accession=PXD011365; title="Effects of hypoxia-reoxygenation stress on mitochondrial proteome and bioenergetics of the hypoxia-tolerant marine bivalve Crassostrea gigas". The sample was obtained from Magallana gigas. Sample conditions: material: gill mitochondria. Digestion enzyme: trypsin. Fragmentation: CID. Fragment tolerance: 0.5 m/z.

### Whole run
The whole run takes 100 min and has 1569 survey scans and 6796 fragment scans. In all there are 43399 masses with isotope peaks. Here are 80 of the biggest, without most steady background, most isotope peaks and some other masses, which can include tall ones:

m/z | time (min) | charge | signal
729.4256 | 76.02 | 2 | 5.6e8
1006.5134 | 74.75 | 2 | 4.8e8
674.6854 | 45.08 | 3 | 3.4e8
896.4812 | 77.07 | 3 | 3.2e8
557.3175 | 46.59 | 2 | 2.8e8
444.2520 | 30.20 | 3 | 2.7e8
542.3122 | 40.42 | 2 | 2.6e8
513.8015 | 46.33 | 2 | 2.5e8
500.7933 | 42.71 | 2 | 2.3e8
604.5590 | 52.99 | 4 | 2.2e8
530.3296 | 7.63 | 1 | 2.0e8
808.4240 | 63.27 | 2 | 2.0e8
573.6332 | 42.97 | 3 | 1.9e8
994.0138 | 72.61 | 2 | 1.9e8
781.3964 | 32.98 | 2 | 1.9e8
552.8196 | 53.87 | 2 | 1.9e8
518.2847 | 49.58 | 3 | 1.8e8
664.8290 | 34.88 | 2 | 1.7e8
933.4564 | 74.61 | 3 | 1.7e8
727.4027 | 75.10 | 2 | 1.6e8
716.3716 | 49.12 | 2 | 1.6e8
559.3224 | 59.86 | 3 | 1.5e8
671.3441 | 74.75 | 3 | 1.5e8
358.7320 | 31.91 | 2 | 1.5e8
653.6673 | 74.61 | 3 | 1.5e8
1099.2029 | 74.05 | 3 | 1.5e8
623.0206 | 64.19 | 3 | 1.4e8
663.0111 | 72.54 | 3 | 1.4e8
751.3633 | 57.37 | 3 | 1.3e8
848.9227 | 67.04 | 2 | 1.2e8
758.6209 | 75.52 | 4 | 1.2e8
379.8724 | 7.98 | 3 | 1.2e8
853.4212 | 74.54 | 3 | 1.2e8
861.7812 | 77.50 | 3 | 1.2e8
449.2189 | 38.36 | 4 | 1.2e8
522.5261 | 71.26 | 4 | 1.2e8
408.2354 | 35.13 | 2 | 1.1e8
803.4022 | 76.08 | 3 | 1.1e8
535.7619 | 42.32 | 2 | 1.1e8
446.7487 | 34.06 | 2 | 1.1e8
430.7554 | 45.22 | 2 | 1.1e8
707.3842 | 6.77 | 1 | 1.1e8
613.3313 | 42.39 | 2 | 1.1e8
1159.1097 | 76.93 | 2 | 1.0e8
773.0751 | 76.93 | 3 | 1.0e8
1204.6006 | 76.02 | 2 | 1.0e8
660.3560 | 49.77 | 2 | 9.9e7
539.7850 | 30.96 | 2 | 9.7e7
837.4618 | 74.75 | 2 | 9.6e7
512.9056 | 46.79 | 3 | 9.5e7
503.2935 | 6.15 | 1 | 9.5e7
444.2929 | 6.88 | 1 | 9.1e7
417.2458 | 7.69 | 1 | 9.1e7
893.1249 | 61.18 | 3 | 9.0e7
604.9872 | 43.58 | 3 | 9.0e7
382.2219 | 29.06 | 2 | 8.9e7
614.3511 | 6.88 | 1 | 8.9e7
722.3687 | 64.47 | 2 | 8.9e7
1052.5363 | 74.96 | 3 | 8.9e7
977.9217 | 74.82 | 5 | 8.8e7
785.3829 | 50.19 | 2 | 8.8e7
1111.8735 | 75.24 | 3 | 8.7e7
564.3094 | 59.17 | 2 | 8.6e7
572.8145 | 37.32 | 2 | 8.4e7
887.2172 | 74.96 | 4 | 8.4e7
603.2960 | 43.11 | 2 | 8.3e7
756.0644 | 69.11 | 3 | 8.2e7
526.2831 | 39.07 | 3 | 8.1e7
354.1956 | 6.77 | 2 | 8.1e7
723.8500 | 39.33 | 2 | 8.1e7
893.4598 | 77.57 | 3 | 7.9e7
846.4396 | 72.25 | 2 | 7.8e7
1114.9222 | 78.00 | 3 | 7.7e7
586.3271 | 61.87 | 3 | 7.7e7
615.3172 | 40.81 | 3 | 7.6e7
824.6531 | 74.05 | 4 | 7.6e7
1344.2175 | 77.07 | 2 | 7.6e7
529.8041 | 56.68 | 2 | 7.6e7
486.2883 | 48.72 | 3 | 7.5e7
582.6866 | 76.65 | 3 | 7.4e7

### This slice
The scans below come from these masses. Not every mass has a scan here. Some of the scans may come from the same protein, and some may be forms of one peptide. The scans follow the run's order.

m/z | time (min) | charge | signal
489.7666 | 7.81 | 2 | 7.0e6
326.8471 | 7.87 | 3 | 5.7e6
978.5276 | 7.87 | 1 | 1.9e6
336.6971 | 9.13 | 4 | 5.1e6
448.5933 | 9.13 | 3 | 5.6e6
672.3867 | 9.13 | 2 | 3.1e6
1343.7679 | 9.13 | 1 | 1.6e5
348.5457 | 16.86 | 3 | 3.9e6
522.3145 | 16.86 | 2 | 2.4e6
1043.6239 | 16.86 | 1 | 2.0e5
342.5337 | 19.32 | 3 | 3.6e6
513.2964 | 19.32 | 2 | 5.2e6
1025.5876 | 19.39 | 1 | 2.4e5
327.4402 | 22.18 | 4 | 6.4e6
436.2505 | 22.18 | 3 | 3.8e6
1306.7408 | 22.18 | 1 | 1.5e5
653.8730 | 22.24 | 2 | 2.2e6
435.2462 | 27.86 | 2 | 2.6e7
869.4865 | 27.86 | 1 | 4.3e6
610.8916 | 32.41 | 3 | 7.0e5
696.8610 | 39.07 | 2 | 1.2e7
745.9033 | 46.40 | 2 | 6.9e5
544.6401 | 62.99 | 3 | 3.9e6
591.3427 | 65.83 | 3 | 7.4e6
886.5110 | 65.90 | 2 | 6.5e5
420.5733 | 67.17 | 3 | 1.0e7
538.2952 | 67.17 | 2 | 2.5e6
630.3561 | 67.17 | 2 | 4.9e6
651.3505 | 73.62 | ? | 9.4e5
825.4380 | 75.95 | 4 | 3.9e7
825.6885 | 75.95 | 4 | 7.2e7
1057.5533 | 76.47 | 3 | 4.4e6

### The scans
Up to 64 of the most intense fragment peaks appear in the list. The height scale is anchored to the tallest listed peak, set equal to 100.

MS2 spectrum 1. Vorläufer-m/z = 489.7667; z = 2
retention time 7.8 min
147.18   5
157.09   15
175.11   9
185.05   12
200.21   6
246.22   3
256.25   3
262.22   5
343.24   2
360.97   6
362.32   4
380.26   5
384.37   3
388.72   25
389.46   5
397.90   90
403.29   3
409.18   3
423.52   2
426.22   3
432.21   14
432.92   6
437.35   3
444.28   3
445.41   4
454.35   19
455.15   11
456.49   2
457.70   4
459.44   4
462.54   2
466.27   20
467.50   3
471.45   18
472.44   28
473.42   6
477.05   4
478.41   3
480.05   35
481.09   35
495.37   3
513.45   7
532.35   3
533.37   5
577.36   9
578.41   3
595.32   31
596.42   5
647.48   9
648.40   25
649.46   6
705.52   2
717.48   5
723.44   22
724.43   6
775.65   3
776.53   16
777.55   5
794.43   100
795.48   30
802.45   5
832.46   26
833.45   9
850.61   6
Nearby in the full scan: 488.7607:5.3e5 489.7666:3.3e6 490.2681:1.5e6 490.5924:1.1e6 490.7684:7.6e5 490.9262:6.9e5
Peak identities:
147.18	y1
262.22	y2
409.18	y3
466.27	y4
595.32	y5
723.44	y6
794.43	y7
397.90	y7^2+
454.35	y8^2+
185.05	b2
256.25	b3
384.37	b4
513.45	b5
717.48	b7
832.46	b8
577.36	y5-H2O
388.72	y7-H2O^2+
495.37	b5-H2O
157.09	a2
481.09	p-H2O^2+
578.41	y5-H2O isotope
596.42	y5 isotope
724.43	y6 isotope
795.48	y7 isotope
833.45	b8 isotope
Peptide: AIAKEGFDK
Conf.: very strong, 99%
Close rivals: nothing close

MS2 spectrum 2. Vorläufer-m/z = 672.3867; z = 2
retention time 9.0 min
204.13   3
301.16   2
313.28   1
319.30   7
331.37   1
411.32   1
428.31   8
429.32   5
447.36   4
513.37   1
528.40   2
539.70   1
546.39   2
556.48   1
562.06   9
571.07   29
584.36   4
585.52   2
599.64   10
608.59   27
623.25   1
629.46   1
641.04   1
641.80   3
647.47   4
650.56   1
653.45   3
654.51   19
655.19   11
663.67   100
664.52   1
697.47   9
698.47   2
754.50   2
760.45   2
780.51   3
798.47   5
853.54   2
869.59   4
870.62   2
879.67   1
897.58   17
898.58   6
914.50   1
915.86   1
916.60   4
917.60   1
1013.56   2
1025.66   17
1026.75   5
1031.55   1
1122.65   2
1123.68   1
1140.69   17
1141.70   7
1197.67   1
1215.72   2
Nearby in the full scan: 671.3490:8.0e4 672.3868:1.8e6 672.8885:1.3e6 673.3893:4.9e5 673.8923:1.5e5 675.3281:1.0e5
Peak identities:
204.13	y2
319.30	y3
447.36	y4
546.39	y5
647.47	y6
916.60	y9
428.31	b4
584.36	b6
697.47	b7
798.47	b8
897.58	b9
1025.66	b10
1140.69	b11
571.07	b11^2+
1197.67	b12
599.64	b12^2+
780.51	b8-H2O
562.06	b11-H2O^2+
869.59	a9
663.67	p-H2O^2+
585.52	b6 isotope
698.47	b7 isotope
917.60	y9 isotope
1026.75	b10 isotope
1141.70	b11 isotope
Peptide: VGRDGVITVKDGK
Conf.: very strong, 99%
Close rivals: nothing close

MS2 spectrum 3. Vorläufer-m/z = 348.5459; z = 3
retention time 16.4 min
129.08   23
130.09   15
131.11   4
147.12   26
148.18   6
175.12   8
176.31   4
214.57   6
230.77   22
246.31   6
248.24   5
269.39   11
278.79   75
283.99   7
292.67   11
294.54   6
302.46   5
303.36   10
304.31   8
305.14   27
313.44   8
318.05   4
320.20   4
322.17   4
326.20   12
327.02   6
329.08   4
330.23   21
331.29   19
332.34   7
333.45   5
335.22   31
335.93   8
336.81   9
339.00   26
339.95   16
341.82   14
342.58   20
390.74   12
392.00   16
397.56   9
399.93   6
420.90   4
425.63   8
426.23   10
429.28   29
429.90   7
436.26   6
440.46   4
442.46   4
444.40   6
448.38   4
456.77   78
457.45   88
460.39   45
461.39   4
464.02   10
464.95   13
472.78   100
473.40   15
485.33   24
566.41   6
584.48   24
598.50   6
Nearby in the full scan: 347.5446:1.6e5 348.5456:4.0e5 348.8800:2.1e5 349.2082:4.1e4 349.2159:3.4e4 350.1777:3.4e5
Against scan 2, this peptide measures about 300.14 Da lighter. Shared peaks include that scan's b6. Moved by the same mass: scan 2's y4 to 147.12 (y1 here), y5 to 246.31 (y2 here).
Peak identities:
147.12	y1
246.31	y2
460.39	y4
230.77	y4^2+
444.40	y8^2+
472.78	y9^2+
313.44	b3
485.33	b5
584.48	b6
292.67	b6^2+
399.93	b8^2+
330.23	y3-NH3
129.08	a2 or y1-H2O
461.39	y4 isotope
Peptide: VGRDGVITVK
Conf.: very strong, 99%
Close rivals: nothing close

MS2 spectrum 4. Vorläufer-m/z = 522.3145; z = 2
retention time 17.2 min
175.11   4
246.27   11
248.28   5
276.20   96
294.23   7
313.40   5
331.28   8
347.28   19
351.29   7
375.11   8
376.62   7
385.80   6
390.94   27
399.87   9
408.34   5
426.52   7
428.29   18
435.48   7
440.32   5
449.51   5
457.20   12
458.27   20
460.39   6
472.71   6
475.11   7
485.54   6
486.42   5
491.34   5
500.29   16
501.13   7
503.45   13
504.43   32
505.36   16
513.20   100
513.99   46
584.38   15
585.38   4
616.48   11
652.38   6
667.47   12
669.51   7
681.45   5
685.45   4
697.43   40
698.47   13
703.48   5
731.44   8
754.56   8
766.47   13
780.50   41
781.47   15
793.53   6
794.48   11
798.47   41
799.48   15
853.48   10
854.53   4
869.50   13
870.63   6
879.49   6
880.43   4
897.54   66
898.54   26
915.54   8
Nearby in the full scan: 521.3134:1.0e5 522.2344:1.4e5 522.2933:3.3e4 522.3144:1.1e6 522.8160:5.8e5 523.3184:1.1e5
The same neutral mass as scan 3, at another charge. Recurring here: that scan's b6, b8^2+, y2 and y4.
Peak identities:
246.27	y2
347.28	y3
460.39	y4
616.48	y6
731.44	y7
428.29	b4
584.38	b6
697.43	b7
798.47	b8
399.87	b8^2+
897.54	b9
780.50	b8-H2O
879.49	b9-H2O
869.50	y8-H2O or a9
513.20	p-H2O^2+
585.38	b6 isotope
698.47	b7 isotope
799.48	b8 isotope
898.54	b9 isotope
Peptide: VGRDGVITVK
Conf.: very strong, 99%
Close rivals: nothing close

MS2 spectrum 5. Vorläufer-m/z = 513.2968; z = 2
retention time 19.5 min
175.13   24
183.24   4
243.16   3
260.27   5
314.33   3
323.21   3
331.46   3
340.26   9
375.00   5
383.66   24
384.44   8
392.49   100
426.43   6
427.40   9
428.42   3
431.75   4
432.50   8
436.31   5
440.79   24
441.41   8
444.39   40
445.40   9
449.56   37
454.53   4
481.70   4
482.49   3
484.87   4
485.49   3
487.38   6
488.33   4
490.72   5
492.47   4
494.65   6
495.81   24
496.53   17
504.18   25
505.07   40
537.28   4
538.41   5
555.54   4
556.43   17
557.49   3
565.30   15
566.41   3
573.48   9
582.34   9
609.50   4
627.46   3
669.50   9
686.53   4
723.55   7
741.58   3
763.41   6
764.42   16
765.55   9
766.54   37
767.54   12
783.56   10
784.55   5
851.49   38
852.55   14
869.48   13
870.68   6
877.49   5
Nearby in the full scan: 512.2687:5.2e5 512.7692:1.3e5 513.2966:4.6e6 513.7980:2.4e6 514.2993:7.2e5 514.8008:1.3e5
Peak identities:
175.13	y1
444.39	y3
573.48	y4
686.53	y5
783.56	y6
392.49	y6^2+
449.56	y7^2+
484.87	y8^2+
243.16	b3
340.26	b4
582.34	b6
851.49	b8
314.33	y2-NH3
427.40	y3-NH3
556.43	y4-NH3
669.50	y5-NH3
766.54	y6-NH3
323.21	b4-NH3
436.31	b5-NH3
565.30	b6-NH3
504.18	p-H2O^2+
428.42	y3-NH3 isotope
445.40	y3 isotope
557.49	y4-NH3 isotope
566.41	b6-NH3 isotope
767.54	y6-NH3 isotope
784.55	y6 isotope
852.55	b8 isotope
Peptide: GANPIEIRR
Conf.: very strong, 99%
Close rivals: nothing close

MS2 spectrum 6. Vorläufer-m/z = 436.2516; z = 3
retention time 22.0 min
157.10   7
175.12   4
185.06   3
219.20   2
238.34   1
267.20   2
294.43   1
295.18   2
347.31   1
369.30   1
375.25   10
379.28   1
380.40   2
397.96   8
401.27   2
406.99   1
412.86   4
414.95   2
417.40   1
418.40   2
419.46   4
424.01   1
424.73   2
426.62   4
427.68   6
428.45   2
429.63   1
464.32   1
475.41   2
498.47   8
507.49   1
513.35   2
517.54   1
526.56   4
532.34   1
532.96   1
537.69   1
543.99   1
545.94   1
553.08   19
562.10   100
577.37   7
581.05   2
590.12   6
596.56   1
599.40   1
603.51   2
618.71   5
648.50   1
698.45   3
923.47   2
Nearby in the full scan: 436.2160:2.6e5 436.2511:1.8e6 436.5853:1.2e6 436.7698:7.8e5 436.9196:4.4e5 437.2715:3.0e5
Relative to scan 1, this peptide measures about 328.21 Da heavier. Recurring here: that scan's b2. Shifted by that mass, divided by the ion's charge: scan 1's y7^2+ to 562.10 (y10^2+ here), y8^2+ to 618.71 (y11^2+ here).
Peak identities:
397.96	y7^2+
526.56	y9^2+
562.10	y10^2+
375.25	y10^3+
618.71	y11^2+
412.86	y11^3+
185.06	b2
553.08	y10-H2O^2+
157.10	a2
Peptide: AIAKEGFDKISK
Conf.: very strong, 99%
Close rivals: nothing close

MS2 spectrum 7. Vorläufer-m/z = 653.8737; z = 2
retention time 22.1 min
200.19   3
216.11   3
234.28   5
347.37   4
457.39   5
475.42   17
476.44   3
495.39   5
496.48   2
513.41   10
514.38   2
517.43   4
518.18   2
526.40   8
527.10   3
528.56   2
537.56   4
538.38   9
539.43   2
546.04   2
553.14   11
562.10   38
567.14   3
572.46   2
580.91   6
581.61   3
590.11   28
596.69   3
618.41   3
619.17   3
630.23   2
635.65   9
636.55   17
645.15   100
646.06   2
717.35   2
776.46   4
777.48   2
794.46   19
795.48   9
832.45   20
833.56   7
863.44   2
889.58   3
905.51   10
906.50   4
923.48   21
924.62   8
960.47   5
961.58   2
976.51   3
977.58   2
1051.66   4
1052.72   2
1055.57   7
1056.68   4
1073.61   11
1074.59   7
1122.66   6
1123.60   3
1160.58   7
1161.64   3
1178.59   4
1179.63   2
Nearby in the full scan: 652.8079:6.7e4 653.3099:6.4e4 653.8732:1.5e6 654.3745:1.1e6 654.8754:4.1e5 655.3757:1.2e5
The same neutral mass as scan 6, at another charge and at about the same time. Shared peaks include that scan's y9^2+, y10^2+ and y11^2+.
Peak identities:
234.28	y2
347.37	y3
475.42	y4
590.11	y5
794.46	y7
923.48	y8
1051.66	y9
526.40	y9^2+
1122.66	y10
562.10	y10^2+
618.41	y11^2+
513.41	b5
717.35	b7
832.45	b8
960.47	b9
1073.61	b10
1160.58	b11
216.11	y2-H2O
457.39	y4-H2O
776.46	y7-H2O
905.51	y8-H2O
495.39	b5-H2O
1055.57	b10-H2O
553.14	b6-NH3 or y10-H2O^2+
645.15	p-H2O^2+
476.44	y4 isotope
514.38	b5 isotope
795.48	y7 isotope
833.56	b8 isotope
924.62	y8 isotope
961.58	b9 isotope
1052.72	y9 isotope
1074.59	b10 isotope
1123.60	y10 isotope
1161.64	b11 isotope
Peptide: AIAKEGFDKISK
Conf.: very strong, 99%
Close rivals: nothing close

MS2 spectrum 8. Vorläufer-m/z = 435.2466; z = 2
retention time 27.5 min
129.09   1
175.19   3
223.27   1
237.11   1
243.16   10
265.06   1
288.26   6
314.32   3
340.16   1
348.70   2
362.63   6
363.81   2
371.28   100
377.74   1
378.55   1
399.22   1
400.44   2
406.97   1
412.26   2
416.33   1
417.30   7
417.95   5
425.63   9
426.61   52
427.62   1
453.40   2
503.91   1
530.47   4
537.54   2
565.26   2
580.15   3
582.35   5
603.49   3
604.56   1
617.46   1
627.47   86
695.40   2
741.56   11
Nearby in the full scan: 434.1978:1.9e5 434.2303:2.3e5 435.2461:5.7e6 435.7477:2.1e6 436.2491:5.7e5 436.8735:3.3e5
Relative to scan 5, this peptide measures about 156.10 Da lighter. The peaks in common include scan 5's b3, b6 and y1. Moved by the same mass, divided by the ion's charge: scan 5's y3 to 288.26 (y2 here), y4 to 417.30 (y3 here), y5 to 530.47 (y4 here), y6 to 627.47 (y5 here), y6^2+ to 314.32 (y5^2+ here).
Peak identities:
175.19	y1
288.26	y2
417.30	y3
530.47	y4
627.47	y5
314.32	y5^2+
741.56	y6
371.28	y6^2+
243.16	b3
453.40	b5
582.35	b6
426.61	p-H2O^2+
Peptide: GANPIEIR
Conf.: very strong, 99%
Close rivals: nothing close

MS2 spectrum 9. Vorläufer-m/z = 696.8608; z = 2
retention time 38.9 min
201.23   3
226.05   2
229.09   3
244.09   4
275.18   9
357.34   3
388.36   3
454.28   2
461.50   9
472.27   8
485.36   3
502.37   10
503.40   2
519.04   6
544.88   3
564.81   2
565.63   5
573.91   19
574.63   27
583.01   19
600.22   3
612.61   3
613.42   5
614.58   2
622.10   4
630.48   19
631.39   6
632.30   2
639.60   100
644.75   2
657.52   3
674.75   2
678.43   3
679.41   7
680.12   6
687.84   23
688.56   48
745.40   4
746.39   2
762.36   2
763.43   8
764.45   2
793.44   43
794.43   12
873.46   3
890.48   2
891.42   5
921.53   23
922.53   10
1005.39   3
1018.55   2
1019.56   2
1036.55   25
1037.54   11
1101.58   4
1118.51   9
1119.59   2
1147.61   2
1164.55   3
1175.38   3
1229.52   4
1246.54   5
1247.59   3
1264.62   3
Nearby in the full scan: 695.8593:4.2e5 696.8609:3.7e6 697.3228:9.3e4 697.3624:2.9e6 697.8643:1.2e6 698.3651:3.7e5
Peak identities:
275.18	y3
388.36	y4
502.37	y5
793.44	y7
921.53	y8
461.50	y8^2+
1036.55	y9
1164.55	y10
583.01	y10^2+
639.60	y11^2+
229.09	b2
357.34	b3
472.27	b4
600.22	b5
763.43	b6
891.42	b7
1005.39	b8
1118.51	b9
1246.54	b11
485.36	y5-NH3
613.42	y6-NH3
1018.55	y9-H2O
1019.56	y9-NH3
573.91	y10-H2O^2+
454.28	b4-H2O
745.40	b6-H2O
873.46	b7-H2O
1101.58	b9-NH3
1229.52	b11-NH3
630.48	y6 or y11-H2O^2+
687.84	p-H2O^2+
503.40	y5 isotope
614.58	y6-NH3 isotope
764.45	b6 isotope
794.43	y7 isotope
922.53	y8 isotope
1037.54	y9 isotope
1119.59	b9 isotope
1247.59	b11 isotope
Peptide: DLQDKYQNIGAK
Conf.: very strong, 99%
Close rivals: nothing close

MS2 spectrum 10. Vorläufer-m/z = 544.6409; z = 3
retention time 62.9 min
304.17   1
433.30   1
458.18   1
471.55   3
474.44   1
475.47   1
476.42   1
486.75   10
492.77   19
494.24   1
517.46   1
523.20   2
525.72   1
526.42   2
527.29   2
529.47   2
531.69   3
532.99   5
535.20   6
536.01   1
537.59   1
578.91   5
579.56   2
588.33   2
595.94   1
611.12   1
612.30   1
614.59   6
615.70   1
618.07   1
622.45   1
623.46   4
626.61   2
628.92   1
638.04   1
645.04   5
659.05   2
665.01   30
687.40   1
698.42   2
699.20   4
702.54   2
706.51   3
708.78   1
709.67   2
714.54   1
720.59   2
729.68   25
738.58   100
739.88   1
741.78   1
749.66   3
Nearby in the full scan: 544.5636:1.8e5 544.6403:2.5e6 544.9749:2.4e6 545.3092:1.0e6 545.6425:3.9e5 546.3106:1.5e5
Peak identities:
578.91	y10^2+
665.01	y12^2+
738.58	y13^2+
729.68	y13-H2O^2+
486.75	y13-H2O^3+
Peptide: GVM[Oxidation]TAVEVVVENLKK
Conf.: strong, 90%
Close rivals: nothing close

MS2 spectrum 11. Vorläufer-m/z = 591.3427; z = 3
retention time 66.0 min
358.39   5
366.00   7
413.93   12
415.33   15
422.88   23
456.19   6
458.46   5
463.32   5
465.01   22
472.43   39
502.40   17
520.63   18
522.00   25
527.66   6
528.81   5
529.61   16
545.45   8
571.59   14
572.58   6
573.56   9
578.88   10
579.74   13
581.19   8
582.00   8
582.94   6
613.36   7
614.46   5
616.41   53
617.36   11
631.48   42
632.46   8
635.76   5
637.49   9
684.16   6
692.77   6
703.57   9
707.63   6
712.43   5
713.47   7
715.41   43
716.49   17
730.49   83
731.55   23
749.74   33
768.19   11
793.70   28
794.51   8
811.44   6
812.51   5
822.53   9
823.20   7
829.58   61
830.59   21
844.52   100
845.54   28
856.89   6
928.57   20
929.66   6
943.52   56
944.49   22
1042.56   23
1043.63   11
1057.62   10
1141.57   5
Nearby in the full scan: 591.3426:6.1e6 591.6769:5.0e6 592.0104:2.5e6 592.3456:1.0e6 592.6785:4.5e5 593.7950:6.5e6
Peak identities:
502.40	y4
631.48	y5
730.49	y6
829.58	y7
415.33	y7^2+
928.57	y8
465.01	y8^2+
1057.62	y9
529.61	y9^2+
578.88	y10^2+
545.45	b5
616.41	b6
715.41	b7
358.39	b7^2+
844.52	b8
422.88	b8^2+
943.52	b9
472.43	b9^2+
1042.56	b10
522.00	b10^2+
1141.57	b11
571.59	b11^2+
749.74	b14^2+
613.36	y5-H2O
712.43	y6-H2O
713.47	y6-NH3
413.93	b8-H2O^2+
463.32	b9-H2O^2+
520.63	y14^3+ or y9-H2O^2+
617.36	b6 isotope
632.46	y5 isotope
716.49	b7 isotope
731.55	y6 isotope
830.59	y7 isotope
845.54	b8 isotope
929.66	y8 isotope
944.49	b9 isotope
1043.63	b10 isotope
Peptide: RGVMTAVEVVVENLKK
Conf.: very strong, 99%
Close rivals: nothing close

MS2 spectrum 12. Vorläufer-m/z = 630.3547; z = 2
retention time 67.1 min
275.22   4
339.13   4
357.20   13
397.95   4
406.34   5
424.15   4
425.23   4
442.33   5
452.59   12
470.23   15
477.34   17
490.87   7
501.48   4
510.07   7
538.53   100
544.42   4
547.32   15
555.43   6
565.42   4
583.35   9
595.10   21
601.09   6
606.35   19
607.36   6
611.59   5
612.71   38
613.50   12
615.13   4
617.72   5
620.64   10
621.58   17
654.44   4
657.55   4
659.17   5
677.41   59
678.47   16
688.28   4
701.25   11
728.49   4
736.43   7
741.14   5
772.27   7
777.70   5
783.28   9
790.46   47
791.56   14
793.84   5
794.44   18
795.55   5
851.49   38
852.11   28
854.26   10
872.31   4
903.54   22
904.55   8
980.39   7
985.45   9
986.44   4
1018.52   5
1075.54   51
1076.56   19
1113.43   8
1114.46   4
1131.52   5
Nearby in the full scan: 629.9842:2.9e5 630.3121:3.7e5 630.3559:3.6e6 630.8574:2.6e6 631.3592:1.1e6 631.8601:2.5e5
Peak identities:
275.22	y2
406.34	y3
477.34	y4
606.35	y5
677.41	y6
790.46	y7
903.54	y8
452.59	y8^2+
1018.52	y9
1075.54	y10
538.53	y10^2+
595.10	y11^2+
357.20	b4
470.23	b5
583.35	b6
654.44	b7
783.28	b8
985.45	b10
339.13	b4-H2O
565.42	b6-H2O
442.33	a5
621.58	p-H2O^2+
607.36	y5 isotope
678.47	y6 isotope
791.56	y7 isotope
904.55	y8 isotope
986.44	b10 isotope
1076.56	y10 isotope
Peptide: AIGDLIAEAMKK
Conf.: very strong, 99%
Close rivals: nothing close

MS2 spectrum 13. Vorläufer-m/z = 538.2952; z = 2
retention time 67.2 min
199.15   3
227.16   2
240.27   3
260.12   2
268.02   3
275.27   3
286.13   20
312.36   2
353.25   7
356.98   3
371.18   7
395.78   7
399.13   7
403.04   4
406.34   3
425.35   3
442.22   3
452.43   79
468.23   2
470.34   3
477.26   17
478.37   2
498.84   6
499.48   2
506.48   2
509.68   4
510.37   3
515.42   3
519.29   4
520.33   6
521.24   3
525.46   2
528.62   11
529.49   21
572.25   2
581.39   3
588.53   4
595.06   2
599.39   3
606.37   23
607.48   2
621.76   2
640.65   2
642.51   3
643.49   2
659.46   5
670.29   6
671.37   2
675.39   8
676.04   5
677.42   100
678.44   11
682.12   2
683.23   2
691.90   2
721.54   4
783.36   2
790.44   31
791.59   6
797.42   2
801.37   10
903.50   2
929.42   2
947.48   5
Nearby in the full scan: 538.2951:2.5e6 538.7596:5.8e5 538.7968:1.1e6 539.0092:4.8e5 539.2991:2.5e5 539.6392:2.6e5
Compared with scan 12, this peptide measures about 184.12 Da lighter. The two peak together, so the shorter may have broken off the longer in the ion source. Shared peaks include scan 12's y2, y3, y4, y5, y6, y7, y8 and y8^2+. Moved by the same mass: scan 12's b5 to 286.13 (b3 here), b6 to 399.13 (b4 here), b7 to 470.34 (b5 here), b8 to 599.39 (b6 here), b10 to 801.37 (b8 here).
Peak identities:
275.27	y2
406.34	y3
477.26	y4
606.37	y5
677.42	y6
790.44	y7
903.50	y8
452.43	y8^2+
286.13	b3
399.13	b4
470.34	b5
599.39	b6
670.29	b7
801.37	b8
929.42	b9
783.36	b8-H2O
371.18	a4
442.22	a5
529.49	p-H2O^2+
478.37	y4 isotope
607.48	y5 isotope
671.37	b7 isotope
678.44	y6 isotope
791.59	y7 isotope
Peptide: GDLIAEAMKK
Conf.: very strong, 99%
Close rivals: nothing close

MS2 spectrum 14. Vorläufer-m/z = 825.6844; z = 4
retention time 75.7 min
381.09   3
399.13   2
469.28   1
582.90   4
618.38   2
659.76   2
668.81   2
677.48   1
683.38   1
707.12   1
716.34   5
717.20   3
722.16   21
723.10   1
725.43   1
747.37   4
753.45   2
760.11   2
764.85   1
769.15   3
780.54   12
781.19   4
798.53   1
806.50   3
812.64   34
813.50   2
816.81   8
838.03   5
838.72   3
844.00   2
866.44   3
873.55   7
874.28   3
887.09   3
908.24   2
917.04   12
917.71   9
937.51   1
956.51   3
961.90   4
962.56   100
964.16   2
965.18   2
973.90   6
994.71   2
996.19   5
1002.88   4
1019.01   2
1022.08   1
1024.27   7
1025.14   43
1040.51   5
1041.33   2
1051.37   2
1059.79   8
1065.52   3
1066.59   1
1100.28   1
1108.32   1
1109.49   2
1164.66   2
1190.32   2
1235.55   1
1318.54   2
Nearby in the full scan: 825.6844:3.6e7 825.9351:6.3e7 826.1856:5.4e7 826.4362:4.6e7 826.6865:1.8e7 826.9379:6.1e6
Peak identities:
780.54	y15^2+
873.55	y17^2+
917.04	y18^2+
1024.27	y20^2+
1059.79	y21^2+
962.56	y28^3+
1025.14	y30^3+
866.44	b8-H2O
1065.52	b10-H2O
1066.59	b10-H2O isotope
Peptide: QVSTPEEIAQVATISAN[Deamidated]GDKAIGDLIAEAMKK
Conf.: strong, 90%
Close rivals: nothing close

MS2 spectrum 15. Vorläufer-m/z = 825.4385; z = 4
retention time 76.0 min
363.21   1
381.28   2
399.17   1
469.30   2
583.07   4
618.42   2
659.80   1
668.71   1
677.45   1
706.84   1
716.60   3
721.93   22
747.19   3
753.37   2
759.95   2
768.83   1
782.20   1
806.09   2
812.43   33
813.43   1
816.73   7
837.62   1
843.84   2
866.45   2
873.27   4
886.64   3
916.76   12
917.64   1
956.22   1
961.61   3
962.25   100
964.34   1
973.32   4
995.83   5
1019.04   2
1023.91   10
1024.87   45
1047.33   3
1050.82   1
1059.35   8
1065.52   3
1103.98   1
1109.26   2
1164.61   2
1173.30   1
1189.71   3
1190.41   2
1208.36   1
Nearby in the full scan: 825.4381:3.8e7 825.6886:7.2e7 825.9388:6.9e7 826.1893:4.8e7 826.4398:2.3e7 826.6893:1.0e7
Against scan 14, the neutral mass is about 0.98 Da lighter. Recurring here: that scan's y17^2+, y18^2+, y20^2+, y21^2+, y28^3+ and y30^3+.
Peak identities:
873.27	y17^2+
916.76	y18^2+
973.32	y19^2+
1023.91	y20^2+
1059.35	y21^2+
806.09	y24^3+
962.25	y28^3+
995.83	y29^3+
1024.87	y30^3+
866.45	b8-H2O
1065.52	b10-H2O
1189.71	b24-H2O^2+
Peptide: QVSTPEEIAQVATISANGDKAIGDLIAEAMKK
Conf.: strong, 90%
Close rivals: nothing close

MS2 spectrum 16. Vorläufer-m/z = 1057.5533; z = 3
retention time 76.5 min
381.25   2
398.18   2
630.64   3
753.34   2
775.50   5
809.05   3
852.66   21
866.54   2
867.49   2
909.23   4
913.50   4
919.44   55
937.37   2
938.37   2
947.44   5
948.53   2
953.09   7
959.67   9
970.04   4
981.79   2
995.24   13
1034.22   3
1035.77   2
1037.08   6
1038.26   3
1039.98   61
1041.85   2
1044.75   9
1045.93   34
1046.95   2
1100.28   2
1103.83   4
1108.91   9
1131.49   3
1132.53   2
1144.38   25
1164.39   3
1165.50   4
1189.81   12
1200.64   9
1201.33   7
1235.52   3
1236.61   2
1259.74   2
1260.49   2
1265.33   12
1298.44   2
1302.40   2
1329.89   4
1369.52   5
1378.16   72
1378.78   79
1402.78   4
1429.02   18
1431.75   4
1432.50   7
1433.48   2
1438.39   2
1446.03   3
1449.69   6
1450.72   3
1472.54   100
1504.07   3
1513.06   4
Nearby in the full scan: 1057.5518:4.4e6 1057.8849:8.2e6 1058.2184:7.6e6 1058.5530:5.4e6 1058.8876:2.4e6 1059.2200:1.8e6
Compared with scan 15, this peptide measures about 128.09 Da lighter. Shifted by that mass, divided by the ion's charge: that scan's y17^2+ to 809.05 (y16^2+ here), y18^2+ to 852.66 (y17^2+ here), y19^2+ to 909.23 (y18^2+ here), y20^2+ to 959.67 (y19^2+ here), y21^2+ to 995.24 (y20^2+ here).
Peak identities:
775.50	y7
1131.49	y11
1259.74	y12
1431.75	y14
809.05	y16^2+
852.66	y17^2+
909.23	y18^2+
959.67	y19^2+
995.24	y20^2+
1044.75	y21^2+
1108.91	y22^2+
1144.38	y23^2+
1200.64	y24^2+
1265.33	y25^2+
1329.89	y26^2+
1378.16	y27^2+
919.44	y27^3+
1429.02	y28^2+
1472.54	y29^2+
398.18	b4-H2O
753.34	b7-H2O
866.54	b8-H2O
1165.50	b11-NH3
1449.69	b14-H2O
1189.81	b24-H2O^2+
1402.78	b28-H2O^2+
1132.53	y11 isotope
Peptide: QVSTPEEIAQVATISANGDKAIGDLIAEAMK
Conf.: very strong, 99%
Close rivals: nothing close

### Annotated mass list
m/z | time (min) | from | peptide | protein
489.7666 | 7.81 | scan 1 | AIAKEGFDK | Heat shock protein 60 (A0A8W8MC43)
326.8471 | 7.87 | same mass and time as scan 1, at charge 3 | AIAKEGFDK | Heat shock protein 60 (A0A8W8MC43)
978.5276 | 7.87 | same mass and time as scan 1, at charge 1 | AIAKEGFDK | Heat shock protein 60 (A0A8W8MC43)
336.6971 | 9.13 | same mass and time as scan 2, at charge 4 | VGRDGVITVKDGK | Heat shock protein 60 (A0A8W8MC43)
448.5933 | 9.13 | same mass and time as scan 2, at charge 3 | VGRDGVITVKDGK | Heat shock protein 60 (A0A8W8MC43)
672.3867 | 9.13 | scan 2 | VGRDGVITVKDGK | Heat shock protein 60 (A0A8W8MC43)
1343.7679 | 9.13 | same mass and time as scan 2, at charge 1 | VGRDGVITVKDGK | Heat shock protein 60 (A0A8W8MC43)
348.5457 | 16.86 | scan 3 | VGRDGVITVK | Heat shock protein 60 (A0A8W8MC43)
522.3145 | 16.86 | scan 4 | VGRDGVITVK | Heat shock protein 60 (A0A8W8MC43)
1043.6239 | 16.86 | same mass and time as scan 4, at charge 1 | VGRDGVITVK | Heat shock protein 60 (A0A8W8MC43)
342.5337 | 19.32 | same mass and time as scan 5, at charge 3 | GANPIEIRR | Heat shock protein 60 (A0A8W8MC43)
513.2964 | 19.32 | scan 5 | GANPIEIRR | Heat shock protein 60 (A0A8W8MC43)
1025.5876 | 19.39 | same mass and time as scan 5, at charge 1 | GANPIEIRR | Heat shock protein 60 (A0A8W8MC43)
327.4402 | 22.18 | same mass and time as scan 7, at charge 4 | AIAKEGFDKISK | Heat shock protein 60 (A0A8W8MC43)
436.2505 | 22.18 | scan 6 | AIAKEGFDKISK | Heat shock protein 60 (A0A8W8MC43)
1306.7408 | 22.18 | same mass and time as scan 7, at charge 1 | AIAKEGFDKISK | Heat shock protein 60 (A0A8W8MC43)
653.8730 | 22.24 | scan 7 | AIAKEGFDKISK | Heat shock protein 60 (A0A8W8MC43)
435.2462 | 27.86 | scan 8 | GANPIEIR | Heat shock protein 60 (A0A8W8MC43)
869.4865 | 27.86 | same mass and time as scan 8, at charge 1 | GANPIEIR | Heat shock protein 60 (A0A8W8MC43)
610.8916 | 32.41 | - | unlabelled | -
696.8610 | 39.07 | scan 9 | DLQDKYQNIGAK | Heat shock protein 60 (A0A8W8MC43)
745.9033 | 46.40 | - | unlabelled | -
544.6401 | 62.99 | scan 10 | GVM[Oxidation]TAVEVVVENLKK | Heat shock protein 60 (A0A8W8MC43)
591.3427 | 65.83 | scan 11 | RGVMTAVEVVVENLKK | Heat shock protein 60 (A0A8W8MC43)
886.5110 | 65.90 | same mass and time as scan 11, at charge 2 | RGVMTAVEVVVENLKK | Heat shock protein 60 (A0A8W8MC43)
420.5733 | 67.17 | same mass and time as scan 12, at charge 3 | AIGDLIAEAMKK | Heat shock protein 60 (A0A8W8MC43)
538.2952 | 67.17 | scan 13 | GDLIAEAMKK | Heat shock protein 60 (A0A8W8MC43)
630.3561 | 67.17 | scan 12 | AIGDLIAEAMKK | Heat shock protein 60 (A0A8W8MC43)
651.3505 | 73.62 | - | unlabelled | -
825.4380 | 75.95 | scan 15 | QVSTPEEIAQVATISANGDKAIGDLIAEAMKK | Heat shock protein 60 (A0A8W8MC43)
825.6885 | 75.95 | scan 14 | QVSTPEEIAQVATISAN[Deamidated]GDKAIGDLIAEAMKK | Heat shock protein 60 (A0A8W8MC43)
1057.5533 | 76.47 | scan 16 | QVSTPEEIAQVATISANGDKAIGDLIAEAMK | Heat shock protein 60 (A0A8W8MC43)

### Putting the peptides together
- Scans 1, 2, 3, 4, 5, 6, 7, 8, 9, 10, 11, 12, 13, 14, 15 and 16: 13 peptides of Heat shock protein 60 (A0A8W8MC43, Magallana gigas). These scans cover residues 82-93, 119-154 and 158-202 of its 570 residues.